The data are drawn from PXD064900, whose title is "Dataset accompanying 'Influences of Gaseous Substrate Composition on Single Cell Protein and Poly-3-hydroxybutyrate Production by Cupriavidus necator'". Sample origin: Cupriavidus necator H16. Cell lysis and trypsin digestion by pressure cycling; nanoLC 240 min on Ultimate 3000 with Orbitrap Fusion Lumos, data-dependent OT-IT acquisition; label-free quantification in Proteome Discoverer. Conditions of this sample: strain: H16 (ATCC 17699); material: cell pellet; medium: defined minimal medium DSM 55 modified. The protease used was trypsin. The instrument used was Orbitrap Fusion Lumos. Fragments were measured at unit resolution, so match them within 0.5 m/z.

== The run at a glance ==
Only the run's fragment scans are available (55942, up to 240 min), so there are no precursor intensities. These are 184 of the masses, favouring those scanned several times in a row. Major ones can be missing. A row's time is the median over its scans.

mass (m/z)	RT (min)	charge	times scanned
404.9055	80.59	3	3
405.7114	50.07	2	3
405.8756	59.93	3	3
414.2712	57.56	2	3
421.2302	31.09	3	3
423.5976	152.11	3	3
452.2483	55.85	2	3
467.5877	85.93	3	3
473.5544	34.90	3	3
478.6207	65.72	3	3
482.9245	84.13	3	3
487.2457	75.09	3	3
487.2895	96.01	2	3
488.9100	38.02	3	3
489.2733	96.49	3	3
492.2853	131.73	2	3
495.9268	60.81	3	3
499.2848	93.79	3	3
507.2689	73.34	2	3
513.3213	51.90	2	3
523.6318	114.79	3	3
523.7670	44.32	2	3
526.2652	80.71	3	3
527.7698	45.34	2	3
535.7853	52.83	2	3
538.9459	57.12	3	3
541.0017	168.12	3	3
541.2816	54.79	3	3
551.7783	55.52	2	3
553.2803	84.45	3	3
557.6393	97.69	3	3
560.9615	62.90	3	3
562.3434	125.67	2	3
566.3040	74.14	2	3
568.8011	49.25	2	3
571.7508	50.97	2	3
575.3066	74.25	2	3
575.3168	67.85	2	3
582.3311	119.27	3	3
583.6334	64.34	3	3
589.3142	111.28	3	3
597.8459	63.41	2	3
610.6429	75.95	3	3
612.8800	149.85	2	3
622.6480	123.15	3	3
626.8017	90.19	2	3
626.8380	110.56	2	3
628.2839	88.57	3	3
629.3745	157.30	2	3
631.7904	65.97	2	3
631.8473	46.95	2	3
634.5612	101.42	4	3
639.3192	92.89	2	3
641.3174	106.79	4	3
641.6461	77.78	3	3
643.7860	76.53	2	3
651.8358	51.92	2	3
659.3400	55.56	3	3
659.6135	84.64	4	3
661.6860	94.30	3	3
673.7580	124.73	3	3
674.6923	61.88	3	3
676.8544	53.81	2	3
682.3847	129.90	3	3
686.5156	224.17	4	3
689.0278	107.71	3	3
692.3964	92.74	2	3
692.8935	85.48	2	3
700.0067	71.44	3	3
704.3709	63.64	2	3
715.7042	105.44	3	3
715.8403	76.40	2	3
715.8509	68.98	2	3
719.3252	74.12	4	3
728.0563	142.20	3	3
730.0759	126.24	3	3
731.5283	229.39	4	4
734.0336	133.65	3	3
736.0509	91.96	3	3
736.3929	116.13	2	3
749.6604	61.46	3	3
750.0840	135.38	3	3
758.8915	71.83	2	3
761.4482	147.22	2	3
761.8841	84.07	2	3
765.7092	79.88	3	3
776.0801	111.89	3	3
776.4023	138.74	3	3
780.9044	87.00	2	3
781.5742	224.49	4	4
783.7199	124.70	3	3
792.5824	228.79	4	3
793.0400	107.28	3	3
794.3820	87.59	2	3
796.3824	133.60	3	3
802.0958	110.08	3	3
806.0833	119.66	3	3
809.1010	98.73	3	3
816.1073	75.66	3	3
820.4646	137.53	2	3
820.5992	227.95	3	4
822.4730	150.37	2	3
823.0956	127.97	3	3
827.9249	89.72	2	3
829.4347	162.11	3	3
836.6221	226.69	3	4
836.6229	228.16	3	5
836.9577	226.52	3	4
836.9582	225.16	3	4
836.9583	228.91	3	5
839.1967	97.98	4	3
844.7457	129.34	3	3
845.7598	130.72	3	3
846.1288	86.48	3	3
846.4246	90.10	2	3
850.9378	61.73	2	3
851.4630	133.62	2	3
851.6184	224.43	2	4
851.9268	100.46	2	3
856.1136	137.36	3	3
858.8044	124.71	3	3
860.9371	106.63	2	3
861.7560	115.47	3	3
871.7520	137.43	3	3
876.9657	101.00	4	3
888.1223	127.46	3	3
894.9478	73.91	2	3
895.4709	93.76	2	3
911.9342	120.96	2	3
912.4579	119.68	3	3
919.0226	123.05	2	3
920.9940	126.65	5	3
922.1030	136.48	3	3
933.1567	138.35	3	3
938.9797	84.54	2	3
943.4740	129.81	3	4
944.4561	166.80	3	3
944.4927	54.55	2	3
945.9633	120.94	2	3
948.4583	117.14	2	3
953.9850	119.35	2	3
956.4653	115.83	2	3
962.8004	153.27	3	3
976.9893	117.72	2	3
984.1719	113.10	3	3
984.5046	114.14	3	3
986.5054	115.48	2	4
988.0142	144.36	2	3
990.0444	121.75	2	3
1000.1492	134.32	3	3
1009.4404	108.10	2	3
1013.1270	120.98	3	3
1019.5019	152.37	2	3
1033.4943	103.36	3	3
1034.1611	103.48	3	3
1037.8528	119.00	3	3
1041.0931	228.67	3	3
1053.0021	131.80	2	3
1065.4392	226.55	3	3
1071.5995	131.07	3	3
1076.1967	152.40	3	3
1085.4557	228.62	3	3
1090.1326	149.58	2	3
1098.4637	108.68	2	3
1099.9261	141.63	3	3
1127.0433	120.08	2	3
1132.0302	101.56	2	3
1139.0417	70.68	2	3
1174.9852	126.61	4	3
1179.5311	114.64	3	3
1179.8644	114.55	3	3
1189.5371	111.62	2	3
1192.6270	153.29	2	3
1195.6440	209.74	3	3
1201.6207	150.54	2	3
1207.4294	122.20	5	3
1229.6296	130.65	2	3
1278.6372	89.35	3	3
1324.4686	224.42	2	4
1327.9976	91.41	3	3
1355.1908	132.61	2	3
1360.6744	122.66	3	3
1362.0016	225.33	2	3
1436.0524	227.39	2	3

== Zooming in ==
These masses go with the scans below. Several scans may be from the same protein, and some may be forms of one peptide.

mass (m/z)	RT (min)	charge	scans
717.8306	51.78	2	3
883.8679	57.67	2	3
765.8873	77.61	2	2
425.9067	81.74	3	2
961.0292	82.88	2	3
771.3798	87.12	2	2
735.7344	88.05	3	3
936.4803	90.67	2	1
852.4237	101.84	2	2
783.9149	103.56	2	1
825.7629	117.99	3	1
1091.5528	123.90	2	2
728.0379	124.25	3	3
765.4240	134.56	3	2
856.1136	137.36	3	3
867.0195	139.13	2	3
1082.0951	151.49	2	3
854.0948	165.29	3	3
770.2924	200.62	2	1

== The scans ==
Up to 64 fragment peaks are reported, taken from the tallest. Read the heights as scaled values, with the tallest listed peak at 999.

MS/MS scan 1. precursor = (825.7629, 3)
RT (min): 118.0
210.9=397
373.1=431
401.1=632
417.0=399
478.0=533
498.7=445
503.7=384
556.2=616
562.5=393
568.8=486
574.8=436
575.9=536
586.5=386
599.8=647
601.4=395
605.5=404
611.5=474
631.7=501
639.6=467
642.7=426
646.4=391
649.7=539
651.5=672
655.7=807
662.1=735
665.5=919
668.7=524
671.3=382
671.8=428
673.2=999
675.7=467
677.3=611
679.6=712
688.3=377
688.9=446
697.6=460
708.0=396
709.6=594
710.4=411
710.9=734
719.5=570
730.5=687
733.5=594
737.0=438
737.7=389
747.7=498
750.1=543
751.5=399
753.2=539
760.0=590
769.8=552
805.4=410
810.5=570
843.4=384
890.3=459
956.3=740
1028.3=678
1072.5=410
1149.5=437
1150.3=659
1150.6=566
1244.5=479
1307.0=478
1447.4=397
Labelled peaks: none made
Peptide call: no reliable match

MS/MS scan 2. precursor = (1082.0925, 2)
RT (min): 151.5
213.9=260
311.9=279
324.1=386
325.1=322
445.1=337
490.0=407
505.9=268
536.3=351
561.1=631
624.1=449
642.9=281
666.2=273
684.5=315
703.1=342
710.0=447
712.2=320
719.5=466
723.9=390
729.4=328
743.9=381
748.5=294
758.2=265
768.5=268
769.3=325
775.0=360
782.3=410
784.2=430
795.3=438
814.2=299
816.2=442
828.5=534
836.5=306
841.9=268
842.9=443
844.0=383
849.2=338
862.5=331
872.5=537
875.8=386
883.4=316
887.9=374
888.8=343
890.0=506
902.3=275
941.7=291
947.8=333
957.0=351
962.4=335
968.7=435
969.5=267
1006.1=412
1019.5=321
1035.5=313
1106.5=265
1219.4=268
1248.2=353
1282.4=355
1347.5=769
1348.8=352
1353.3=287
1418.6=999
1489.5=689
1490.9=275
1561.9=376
Labelled peaks:
561.1 → y5
710.0 → y14 2+
729.4 → y7
816.2 → b9
862.5 → y17 2+
1106.5 → y10
1219.4 → y11
1347.5 → y13
1418.6 → y14
1489.5 → y15
Peptide call: LASPAAYAAAGLTYLPAVSSLR
Est. probability: 0.90

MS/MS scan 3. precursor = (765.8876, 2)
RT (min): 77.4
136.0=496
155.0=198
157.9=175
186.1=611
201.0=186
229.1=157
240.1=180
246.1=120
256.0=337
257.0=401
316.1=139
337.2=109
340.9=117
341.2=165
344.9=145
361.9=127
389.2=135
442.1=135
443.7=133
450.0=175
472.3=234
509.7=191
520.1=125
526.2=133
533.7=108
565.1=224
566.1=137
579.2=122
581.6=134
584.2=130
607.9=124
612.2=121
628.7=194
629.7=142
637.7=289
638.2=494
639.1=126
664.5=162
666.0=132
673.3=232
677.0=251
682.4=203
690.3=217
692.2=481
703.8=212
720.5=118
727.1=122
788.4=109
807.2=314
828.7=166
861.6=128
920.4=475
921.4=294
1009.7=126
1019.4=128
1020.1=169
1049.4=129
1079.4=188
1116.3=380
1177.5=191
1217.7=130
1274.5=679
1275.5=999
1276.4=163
Labelled peaks:
157.9 → a2 or y1-NH3
186.1 → b2
229.1 → a3 or y2-NH3
246.1 → y2
257.0 → b3
638.2 → y13 2+
673.3 → y14 2+
692.2 → y7
807.2 → y8
920.4 → y9
921.4 → y9 isotope
1019.4 → y10
1049.4 → b12-H2O
1177.5 → y12
1274.5 → y13
Peptide call: NAAPGTVIDGNGFAAR
Est. probability: 0.99

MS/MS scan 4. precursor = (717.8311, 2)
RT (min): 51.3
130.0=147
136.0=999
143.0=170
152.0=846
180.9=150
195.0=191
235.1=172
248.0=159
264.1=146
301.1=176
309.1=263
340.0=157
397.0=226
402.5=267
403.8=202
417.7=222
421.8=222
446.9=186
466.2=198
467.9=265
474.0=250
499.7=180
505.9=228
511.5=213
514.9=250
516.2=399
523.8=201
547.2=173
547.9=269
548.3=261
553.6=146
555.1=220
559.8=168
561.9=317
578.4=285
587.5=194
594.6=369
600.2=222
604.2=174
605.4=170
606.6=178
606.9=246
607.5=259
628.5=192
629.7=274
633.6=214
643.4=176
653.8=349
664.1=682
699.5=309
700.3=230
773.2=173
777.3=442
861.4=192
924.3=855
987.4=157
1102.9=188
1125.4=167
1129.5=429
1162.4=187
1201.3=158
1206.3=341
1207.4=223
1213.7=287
Labelled peaks:
309.1 → b3-NH3
555.1 → y10 2+
606.9 → y5
664.1 → y6
777.3 → y7
924.3 → y8
1206.3 → y11
1207.4 → y11 isotope
Peptide call: NNPNAFIGGNM(ox)NR
Est. probability: 0.98

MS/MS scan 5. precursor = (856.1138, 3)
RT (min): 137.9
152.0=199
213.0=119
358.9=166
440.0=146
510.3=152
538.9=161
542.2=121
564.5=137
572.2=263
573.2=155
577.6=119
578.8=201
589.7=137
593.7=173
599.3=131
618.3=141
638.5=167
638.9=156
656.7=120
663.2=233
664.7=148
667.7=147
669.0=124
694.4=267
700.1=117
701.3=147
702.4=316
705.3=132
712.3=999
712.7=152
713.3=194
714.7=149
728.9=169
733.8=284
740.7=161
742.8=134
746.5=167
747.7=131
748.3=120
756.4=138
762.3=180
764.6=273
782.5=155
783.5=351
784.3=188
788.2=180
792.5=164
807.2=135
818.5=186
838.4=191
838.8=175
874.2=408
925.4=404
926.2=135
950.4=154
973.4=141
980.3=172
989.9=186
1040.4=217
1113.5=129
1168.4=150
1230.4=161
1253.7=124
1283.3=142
Labelled peaks:
572.2 → b7
664.7 → b14 2+
694.4 → y7-H2O
700.1 → b15 2+
701.3 → b8-H2O
712.3 → y7
783.5 → y8
784.3 → y8 isotope
925.4 → y10
926.2 → y10 isotope
1040.4 → y11
1168.4 → y12
Peptide call: EAAASAAFVPLIADAQDAAAPAQAVAR
Est. probability: 0.90

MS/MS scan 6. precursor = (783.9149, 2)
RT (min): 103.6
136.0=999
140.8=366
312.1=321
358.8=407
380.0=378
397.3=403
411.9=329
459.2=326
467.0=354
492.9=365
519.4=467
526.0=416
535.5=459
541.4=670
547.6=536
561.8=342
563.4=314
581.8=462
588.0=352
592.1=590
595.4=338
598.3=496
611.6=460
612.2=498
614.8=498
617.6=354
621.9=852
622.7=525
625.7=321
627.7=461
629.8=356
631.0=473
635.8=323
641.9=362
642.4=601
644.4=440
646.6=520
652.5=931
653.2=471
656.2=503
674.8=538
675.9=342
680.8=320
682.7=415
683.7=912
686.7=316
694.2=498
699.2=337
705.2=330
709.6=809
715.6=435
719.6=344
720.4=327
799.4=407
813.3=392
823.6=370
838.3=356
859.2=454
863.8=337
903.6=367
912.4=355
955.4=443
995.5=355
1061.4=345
Labelled peaks: none made
Peptide call: none found

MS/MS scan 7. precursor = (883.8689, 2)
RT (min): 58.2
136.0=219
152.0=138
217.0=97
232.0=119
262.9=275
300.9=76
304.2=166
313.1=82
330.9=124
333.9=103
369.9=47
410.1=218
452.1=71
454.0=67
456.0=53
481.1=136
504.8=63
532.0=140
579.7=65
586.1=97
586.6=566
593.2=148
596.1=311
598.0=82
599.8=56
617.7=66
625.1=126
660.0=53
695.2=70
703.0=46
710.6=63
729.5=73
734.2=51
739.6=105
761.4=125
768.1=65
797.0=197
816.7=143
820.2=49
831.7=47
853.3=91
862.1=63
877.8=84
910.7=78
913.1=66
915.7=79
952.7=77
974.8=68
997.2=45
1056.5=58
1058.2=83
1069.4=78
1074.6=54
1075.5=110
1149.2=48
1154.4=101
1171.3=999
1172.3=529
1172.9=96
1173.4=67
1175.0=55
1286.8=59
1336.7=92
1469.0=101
Labelled peaks:
262.9 → b2
304.2 → y2
410.1 → b3
481.1 → b4
586.6 → y11 2+
596.1 → b5
734.2 → y7
1056.5 → y10-H2O
1154.4 → y11-NH3
1171.3 → y11
1172.3 → y11 isotope
Peptide call: M(ox)DFADPPQDSASNAER
Est. probability: 0.90

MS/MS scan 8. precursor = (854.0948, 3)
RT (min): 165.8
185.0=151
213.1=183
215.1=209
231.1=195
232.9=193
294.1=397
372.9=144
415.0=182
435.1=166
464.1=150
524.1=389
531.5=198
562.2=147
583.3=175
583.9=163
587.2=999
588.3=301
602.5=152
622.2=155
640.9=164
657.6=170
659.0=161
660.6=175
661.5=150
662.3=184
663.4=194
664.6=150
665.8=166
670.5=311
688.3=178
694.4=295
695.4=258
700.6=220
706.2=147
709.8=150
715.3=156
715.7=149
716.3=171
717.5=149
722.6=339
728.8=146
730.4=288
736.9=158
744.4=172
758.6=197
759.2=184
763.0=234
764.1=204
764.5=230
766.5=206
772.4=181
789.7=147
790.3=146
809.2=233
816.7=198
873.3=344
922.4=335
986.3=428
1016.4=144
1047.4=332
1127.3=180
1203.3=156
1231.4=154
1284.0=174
Labelled peaks:
185.0 → a2
213.1 → b2
294.1 → y2
583.3 → b6
587.2 → y5
588.3 → y5 isotope
665.8 → y12 2+
722.6 → b14-H2O 2+
730.4 → b7
873.3 → y8
986.3 → y9
1047.4 → b10
Peptide call: LVGDTPFAVM(ox)LADDLIDGNPPVM(ox)K
Est. probability: 0.90

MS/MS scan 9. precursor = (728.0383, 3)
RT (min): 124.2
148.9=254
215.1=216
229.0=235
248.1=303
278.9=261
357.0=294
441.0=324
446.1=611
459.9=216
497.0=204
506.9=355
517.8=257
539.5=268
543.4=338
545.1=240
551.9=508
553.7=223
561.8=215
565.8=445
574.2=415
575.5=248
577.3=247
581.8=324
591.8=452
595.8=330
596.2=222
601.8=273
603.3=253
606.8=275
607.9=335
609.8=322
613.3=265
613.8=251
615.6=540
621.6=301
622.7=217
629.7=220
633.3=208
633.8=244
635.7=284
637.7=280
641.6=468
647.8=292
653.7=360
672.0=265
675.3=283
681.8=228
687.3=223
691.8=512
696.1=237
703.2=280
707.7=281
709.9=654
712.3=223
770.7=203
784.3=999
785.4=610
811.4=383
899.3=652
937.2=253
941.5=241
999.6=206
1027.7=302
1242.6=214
Labelled peaks:
215.1 → a2
229.0 → y2-NH3
446.1 → y4
574.2 → y5
596.2 → b5-NH3
621.6 → y11 2+
633.3 → b11-H2O 2+
687.3 → y6
712.3 → b6
784.3 → y7
811.4 → b7
899.3 → y8
1242.6 → y11
Peptide call: ELLQEVVEQSQDPLQAEAR
Est. probability: 0.99

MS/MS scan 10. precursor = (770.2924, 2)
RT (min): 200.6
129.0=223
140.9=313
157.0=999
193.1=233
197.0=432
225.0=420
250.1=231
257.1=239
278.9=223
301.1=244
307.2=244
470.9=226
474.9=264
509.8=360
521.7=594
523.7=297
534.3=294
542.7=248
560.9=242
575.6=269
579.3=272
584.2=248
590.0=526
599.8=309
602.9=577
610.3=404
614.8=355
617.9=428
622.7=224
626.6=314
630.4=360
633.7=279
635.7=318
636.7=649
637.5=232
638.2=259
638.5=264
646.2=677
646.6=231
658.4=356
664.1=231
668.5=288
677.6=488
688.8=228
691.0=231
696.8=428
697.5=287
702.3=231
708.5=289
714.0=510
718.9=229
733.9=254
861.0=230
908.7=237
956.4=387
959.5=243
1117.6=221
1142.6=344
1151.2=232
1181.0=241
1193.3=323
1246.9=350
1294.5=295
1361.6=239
Labelled peaks: none made
Peptide call: unassigned

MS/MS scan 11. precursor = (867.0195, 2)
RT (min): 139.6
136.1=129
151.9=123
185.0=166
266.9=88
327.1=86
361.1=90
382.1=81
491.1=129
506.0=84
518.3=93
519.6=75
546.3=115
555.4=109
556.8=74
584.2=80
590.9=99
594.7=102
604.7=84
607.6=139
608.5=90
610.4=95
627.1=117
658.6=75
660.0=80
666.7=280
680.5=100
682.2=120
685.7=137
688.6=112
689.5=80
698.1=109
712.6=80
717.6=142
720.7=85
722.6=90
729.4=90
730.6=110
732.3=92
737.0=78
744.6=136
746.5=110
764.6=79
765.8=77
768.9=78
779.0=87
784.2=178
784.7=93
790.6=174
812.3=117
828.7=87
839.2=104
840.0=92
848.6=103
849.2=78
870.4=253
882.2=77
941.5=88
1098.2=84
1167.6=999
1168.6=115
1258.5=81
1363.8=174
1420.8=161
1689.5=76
Labelled peaks:
185.0 → b2
584.2 → y11 2+
682.2 → y13 2+
732.3 → b8-H2O
870.4 → y8
1167.6 → y11
1168.6 → y11 isotope
1363.8 → y13
1420.8 → y14
Peptide call: ALQGPVPSLPVSLVLSR
Est. probability: 0.90

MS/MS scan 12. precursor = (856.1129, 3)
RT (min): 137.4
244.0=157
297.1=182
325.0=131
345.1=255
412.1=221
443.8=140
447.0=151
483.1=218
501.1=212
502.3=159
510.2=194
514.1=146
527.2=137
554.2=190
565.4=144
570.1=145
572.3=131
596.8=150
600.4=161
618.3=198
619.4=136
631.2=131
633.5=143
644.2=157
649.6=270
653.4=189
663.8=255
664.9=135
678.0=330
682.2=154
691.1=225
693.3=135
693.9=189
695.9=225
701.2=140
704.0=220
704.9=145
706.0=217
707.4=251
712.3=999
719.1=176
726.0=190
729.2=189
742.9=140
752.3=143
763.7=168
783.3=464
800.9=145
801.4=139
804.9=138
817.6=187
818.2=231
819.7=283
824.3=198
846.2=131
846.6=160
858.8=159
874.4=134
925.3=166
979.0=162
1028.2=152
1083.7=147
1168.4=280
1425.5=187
The same precursor as scan 5. Shared peaks include scan 5's b7, y7, y8, y10 and y12.
Labelled peaks:
244.0 → a3
325.0 → b4-H2O
345.1 → y3
412.1 → b5-H2O
483.1 → b6-H2O
501.1 → b6
527.2 → y5-NH3
554.2 → b7-H2O
572.3 → b7
678.0 → y14 2+
701.2 → b8-H2O
712.3 → y7
719.1 → b8
763.7 → b16 2+
783.3 → y8
925.3 → y10
1168.4 → y12
1425.5 → y15
Peptide call: EAAASAAFVPLIADAQDAAAPAQAVAR
Est. probability: 0.90

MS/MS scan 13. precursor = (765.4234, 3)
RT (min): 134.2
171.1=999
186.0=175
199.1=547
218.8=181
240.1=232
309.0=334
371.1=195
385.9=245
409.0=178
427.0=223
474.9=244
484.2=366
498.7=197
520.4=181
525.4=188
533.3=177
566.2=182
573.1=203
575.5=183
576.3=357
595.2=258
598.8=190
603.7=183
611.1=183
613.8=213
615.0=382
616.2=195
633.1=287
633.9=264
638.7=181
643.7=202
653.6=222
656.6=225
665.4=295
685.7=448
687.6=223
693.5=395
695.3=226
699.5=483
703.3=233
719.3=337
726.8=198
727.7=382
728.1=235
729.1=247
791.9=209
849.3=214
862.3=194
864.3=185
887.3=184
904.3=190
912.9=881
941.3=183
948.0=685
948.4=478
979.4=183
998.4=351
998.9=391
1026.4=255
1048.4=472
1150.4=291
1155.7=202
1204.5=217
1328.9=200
Labelled peaks:
171.1 → a2
199.1 → b2
520.4 → b10 2+
727.7 → y13 2+
791.9 → y14 2+
862.3 → b16 2+
912.9 → y16 2+
948.0 → y17 2+
998.9 → y18 2+
1026.4 → y9
1048.4 → y19 2+
Peptide call: VVVTALQQEALDEAVREIGPR picked at isotope +1
Est. probability: 0.85

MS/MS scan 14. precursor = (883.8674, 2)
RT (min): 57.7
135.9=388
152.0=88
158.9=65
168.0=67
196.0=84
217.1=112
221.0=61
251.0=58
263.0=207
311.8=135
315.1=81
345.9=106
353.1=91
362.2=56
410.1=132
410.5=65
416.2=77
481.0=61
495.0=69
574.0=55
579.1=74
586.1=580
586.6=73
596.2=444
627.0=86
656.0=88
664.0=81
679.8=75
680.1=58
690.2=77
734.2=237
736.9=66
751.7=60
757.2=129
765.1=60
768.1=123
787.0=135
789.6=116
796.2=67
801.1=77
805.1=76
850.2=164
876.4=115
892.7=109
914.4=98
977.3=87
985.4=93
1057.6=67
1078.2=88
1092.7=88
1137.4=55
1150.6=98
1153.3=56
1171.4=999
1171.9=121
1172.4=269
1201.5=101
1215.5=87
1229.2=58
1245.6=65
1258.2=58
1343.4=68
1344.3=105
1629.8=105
Same precursor as scan 7. Shared peaks include scan 7's b2, b3, b4, b5, y7 and y11.
Labelled peaks:
263.0 → b2
410.1 → b3
416.2 → y8-H2O 2+
481.0 → b4
579.1 → b5-NH3
586.1 → y11 2+
596.2 → b5
679.8 → y13 2+
734.2 → y7
977.3 → y9
1153.3 → y11-H2O
1171.4 → y11
Peptide call: M(ox)DFADPPQDSASNAER
Est. probability: 0.90

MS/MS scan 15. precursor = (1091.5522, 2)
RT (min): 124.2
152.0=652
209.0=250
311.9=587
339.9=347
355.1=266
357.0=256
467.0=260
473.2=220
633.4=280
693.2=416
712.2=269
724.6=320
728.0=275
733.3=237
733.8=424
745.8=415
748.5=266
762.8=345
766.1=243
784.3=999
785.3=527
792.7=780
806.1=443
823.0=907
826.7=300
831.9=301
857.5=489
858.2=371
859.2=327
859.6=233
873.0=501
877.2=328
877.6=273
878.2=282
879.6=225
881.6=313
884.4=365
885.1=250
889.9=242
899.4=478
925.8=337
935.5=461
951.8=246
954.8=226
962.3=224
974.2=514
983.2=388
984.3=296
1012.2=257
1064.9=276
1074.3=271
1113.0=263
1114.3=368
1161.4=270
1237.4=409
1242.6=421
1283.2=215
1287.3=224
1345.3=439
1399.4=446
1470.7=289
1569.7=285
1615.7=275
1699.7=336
The same neutral mass as scan 9, in a different charge state and at about the same time. The peaks in common include scan 9's b6, y7, y8 and y11.
Labelled peaks:
467.0 → b4-NH3
712.2 → b6
784.3 → y7
785.3 → y7 isotope
899.4 → y8
1114.3 → y10
1242.6 → y11
1470.7 → y13
1569.7 → y14
Peptide call: ELLQEVVEQSQDPLQAEAR
Est. probability: 0.90

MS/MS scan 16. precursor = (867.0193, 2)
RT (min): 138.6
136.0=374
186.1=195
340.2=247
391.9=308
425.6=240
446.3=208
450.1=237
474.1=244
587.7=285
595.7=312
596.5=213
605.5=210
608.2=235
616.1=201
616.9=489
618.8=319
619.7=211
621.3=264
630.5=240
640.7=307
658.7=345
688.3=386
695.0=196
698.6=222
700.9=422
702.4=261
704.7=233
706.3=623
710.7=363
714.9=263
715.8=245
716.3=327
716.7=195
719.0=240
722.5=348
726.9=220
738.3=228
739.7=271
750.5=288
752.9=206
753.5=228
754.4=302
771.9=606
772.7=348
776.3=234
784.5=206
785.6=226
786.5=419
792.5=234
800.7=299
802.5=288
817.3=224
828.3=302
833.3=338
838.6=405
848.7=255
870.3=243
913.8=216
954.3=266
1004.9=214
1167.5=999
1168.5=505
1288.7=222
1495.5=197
Labelled peaks:
450.1 → b5-NH3
474.1 → y4
750.5 → b8
870.3 → y8
1167.5 → y11
1168.5 → y11 isotope
Peptide call: ALQGPVPSLPVSLVLSR
Est. probability: 0.85

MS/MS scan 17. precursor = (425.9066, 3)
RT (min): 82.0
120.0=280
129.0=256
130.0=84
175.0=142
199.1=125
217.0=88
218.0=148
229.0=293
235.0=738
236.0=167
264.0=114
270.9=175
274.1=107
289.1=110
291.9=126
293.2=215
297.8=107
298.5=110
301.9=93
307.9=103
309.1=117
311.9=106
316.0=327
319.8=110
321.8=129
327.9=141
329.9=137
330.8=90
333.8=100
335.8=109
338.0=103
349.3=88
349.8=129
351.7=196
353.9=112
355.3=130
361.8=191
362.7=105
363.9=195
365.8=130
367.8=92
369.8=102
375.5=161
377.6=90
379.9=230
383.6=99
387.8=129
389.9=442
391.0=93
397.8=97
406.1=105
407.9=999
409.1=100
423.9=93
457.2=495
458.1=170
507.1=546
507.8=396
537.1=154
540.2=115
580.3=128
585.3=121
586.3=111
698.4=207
Labelled peaks:
120.0 → imm. F
175.0 → y1
235.0 → a2
293.2 → y5 2+
349.8 → y6 2+
457.2 → y4
458.1 → y4 isotope
507.1 → y9 2+
585.3 → y5
698.4 → y6
Peptide call: DFSDLLKPGKR
Est. probability: 0.99

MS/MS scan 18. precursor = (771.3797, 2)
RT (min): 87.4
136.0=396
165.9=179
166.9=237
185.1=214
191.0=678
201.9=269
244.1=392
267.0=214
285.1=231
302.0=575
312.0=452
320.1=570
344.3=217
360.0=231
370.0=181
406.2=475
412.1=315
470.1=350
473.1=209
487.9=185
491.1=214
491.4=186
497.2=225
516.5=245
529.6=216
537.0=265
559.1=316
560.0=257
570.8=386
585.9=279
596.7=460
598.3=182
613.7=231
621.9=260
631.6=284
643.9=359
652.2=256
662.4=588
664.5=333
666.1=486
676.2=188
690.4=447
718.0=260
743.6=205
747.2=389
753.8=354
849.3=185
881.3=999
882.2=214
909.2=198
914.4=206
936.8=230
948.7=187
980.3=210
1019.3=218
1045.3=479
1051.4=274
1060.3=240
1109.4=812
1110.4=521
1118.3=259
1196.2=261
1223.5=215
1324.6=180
Labelled peaks:
191.0 → a2
320.1 → b3
406.2 → y4
662.4 → y12 2+
881.3 → y8
882.2 → y8 isotope
980.3 → y9
1109.4 → y10
1110.4 → y10 isotope
1223.5 → b11
1324.6 → b12
Peptide call: AFTIEVDM(ox)VNSTAK
Est. probability: 0.99

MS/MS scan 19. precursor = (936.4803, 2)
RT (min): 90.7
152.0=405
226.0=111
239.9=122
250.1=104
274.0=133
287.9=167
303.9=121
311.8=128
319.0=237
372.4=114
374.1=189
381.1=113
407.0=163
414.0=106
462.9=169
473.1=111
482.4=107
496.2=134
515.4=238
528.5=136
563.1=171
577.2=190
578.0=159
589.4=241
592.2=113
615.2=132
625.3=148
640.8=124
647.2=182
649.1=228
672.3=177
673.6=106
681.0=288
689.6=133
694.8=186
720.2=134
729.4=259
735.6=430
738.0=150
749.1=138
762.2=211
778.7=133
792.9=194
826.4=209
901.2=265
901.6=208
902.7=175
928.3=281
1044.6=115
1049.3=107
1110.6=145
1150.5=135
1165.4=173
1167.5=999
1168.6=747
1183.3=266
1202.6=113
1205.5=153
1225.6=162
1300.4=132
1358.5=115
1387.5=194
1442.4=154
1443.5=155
Labelled peaks:
274.0 → y2 or a3
515.4 → y4
577.2 → b5
625.3 → y5-H2O
762.2 → b7
1044.6 → b10
1110.6 → y10
1150.5 → y11-NH3
1167.5 → y11
1168.6 → y11 isotope
Peptide call: FGPQFQGPQGGQQQLVR
Est. probability: 0.90

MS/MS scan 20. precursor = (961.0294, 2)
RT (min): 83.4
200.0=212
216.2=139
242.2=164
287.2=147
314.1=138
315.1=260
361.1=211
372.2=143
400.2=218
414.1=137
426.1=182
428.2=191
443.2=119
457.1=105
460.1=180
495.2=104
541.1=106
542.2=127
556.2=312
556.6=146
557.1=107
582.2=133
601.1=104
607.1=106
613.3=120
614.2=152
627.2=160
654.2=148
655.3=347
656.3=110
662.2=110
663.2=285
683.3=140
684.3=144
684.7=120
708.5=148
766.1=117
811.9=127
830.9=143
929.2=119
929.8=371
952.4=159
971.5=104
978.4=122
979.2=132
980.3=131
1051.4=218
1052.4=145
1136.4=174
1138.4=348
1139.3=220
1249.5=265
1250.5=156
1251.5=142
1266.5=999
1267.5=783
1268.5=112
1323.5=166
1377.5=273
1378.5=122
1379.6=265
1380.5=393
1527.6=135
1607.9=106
Labelled peaks:
216.2 → b3
287.2 → a4
315.1 → b4 or y3
400.2 → a5
414.1 → y4
428.2 → b5
556.2 → b6
613.3 → y6
655.3 → b7
656.3 → b7 isotope
683.3 → y13 2+
684.3 → y7
1266.5 → y12
1267.5 → y12 isotope
Peptide call: SGAVLQVPTQQQAQAVAPK
Est. probability: 0.90

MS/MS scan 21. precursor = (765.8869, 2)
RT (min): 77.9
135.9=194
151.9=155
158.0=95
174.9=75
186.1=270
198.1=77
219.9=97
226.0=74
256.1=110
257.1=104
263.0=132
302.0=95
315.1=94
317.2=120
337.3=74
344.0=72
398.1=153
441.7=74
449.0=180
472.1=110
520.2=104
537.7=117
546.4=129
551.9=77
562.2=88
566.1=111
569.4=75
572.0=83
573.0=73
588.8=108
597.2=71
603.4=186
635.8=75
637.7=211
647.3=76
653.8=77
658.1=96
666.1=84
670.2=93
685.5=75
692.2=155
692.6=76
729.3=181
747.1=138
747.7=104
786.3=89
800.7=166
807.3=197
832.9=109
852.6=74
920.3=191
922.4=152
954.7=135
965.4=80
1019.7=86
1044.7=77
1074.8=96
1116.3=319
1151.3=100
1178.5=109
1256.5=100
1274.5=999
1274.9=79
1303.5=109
Same precursor as scan 3. Shared peaks include scan 3's b2, y7, y8, y9 and y13.
Labelled peaks:
158.0 → a2 or y1-NH3
174.9 → y1
186.1 → b2
317.2 → y3
551.9 → y11-H2O 2+
637.7 → y13 2+
692.2 → y7
807.3 → y8
920.3 → y9
1256.5 → y13-H2O
1274.5 → y13
Peptide call: NAAPGTVIDGNGFAAR
Est. probability: 0.99

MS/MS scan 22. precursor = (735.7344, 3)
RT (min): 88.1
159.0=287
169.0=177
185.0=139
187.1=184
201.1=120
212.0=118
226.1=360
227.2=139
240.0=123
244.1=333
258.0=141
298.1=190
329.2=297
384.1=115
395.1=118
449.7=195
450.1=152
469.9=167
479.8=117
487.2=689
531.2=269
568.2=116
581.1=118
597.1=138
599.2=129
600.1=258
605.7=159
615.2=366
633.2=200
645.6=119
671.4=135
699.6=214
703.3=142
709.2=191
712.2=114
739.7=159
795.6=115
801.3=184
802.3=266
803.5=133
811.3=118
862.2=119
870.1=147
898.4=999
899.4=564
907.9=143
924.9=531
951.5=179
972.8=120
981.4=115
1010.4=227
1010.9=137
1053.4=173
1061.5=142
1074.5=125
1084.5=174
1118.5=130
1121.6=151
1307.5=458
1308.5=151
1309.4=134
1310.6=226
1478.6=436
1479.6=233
Labelled peaks:
159.0 → a2
169.0 → b2-H2O
187.1 → b2
226.1 → b3-H2O
244.1 → b3
329.2 → a4
449.7 → y9 2+
487.2 → y5
599.2 → b6
600.1 → y6
709.2 → b7-H2O
739.7 → y15 2+
801.3 → y8
803.5 → b16 2+
898.4 → y9
899.4 → y9 isotope
924.9 → y18 2+
951.5 → y10-H2O
981.4 → y19 2+
1010.4 → y20 2+
1053.4 → y21 2+
1084.5 → y11
1121.6 → b11
1307.5 → b13
1308.5 → b13 isotope
1310.6 → y13
1478.6 → y15
1479.6 → y15 isotope
Peptide call: VSGIIEKPAPEDAPSNLGVVGR
Est. probability: 0.99

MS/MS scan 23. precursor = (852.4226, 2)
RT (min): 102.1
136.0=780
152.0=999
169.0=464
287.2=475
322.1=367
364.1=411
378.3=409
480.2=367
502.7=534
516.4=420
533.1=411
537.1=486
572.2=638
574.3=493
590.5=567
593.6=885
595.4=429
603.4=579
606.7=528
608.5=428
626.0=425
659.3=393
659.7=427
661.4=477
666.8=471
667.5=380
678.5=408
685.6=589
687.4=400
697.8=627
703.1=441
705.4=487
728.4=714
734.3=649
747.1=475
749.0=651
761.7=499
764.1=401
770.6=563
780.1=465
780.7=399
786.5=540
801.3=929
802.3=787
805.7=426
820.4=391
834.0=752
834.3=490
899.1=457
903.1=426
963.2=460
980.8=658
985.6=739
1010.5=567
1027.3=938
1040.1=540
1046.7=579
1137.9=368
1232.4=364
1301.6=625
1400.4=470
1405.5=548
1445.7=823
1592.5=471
Labelled peaks:
533.1 → b6
574.3 → y5
801.3 → y7
985.6 → y9
Peptide call: AAGADM(ox)ADAIVQSIAQR
Est. probability: 0.90

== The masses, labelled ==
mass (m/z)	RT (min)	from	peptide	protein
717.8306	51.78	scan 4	NNPNAFIGGNM(ox)NR	fimV
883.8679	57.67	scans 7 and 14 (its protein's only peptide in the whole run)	M(ox)DFADPPQDSASNAER	Uncharacterized protein (Q0KBX8) (rests on one peptide)
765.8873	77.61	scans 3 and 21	NAAPGTVIDGNGFAAR	cpaB3
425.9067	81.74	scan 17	DFSDLLKPGKR	cpaB3
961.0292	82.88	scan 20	SGAVLQVPTQQQAQAVAPK	fimV
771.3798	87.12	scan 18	AFTIEVDM(ox)VNSTAK	cpaB3
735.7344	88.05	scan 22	VSGIIEKPAPEDAPSNLGVVGR	galU
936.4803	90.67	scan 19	FGPQFQGPQGGQQQLVR	Probable periplasmic serine endoprotease DegP-like (Q0K4W4)
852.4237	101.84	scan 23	AAGADM(ox)ADAIVQSIAQR	SDR family oxidoreductase (Q0K0G0)
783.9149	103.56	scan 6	unassigned	-
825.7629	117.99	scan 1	unassigned	-
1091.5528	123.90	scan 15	ELLQEVVEQSQDPLQAEAR	fimV
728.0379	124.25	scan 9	ELLQEVVEQSQDPLQAEAR	fimV
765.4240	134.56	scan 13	VVVTALQQEALDEAVREIGPR picked at isotope +1	SDR family oxidoreductase (Q0K0G0)
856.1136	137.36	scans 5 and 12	EAAASAAFVPLIADAQDAAAPAQAVAR	pgl
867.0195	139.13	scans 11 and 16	ALQGPVPSLPVSLVLSR	pgl
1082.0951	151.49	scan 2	LASPAAYAAAGLTYLPAVSSLR	fimV
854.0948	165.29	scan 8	LVGDTPFAVM(ox)LADDLIDGNPPVM(ox)K	galU
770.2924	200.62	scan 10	unassigned	-

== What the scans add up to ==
- Scans 2, 4, 9, 15 and 20: 4 peptides of Pilus assembly protein FimV (fimV, Q0K8H2). These scans cover residues 74-95, 263-275, 278-296 and 926-944 of its 951 residues.
- Scans 3, 17, 18 and 21: 3 peptides of Flp pilus assembly protein CpaB (cpaB3, Q0KCZ7). These scans cover residues 65-80 and 127-151 of its 343 residues.
- Scans 5, 11, 12 and 16: 2 peptides of 6-phosphogluconolactonase (pgl, Q0JY27). These scans cover residues 90-116 and 200-216 of its 226 residues.
- Scans 8 and 22: 2 peptides of UTP--glucose-1-phosphate uridylyltransferase (galU, Q0K840). These scans cover residues 122-145 and 187-208 of its 296 residues.
- Scans 13 and 23: 2 peptides of SDR family oxidoreductase (H16_B1732, Q0K0G0). These scans cover residues 34-54 and 196-212 of its 253 residues.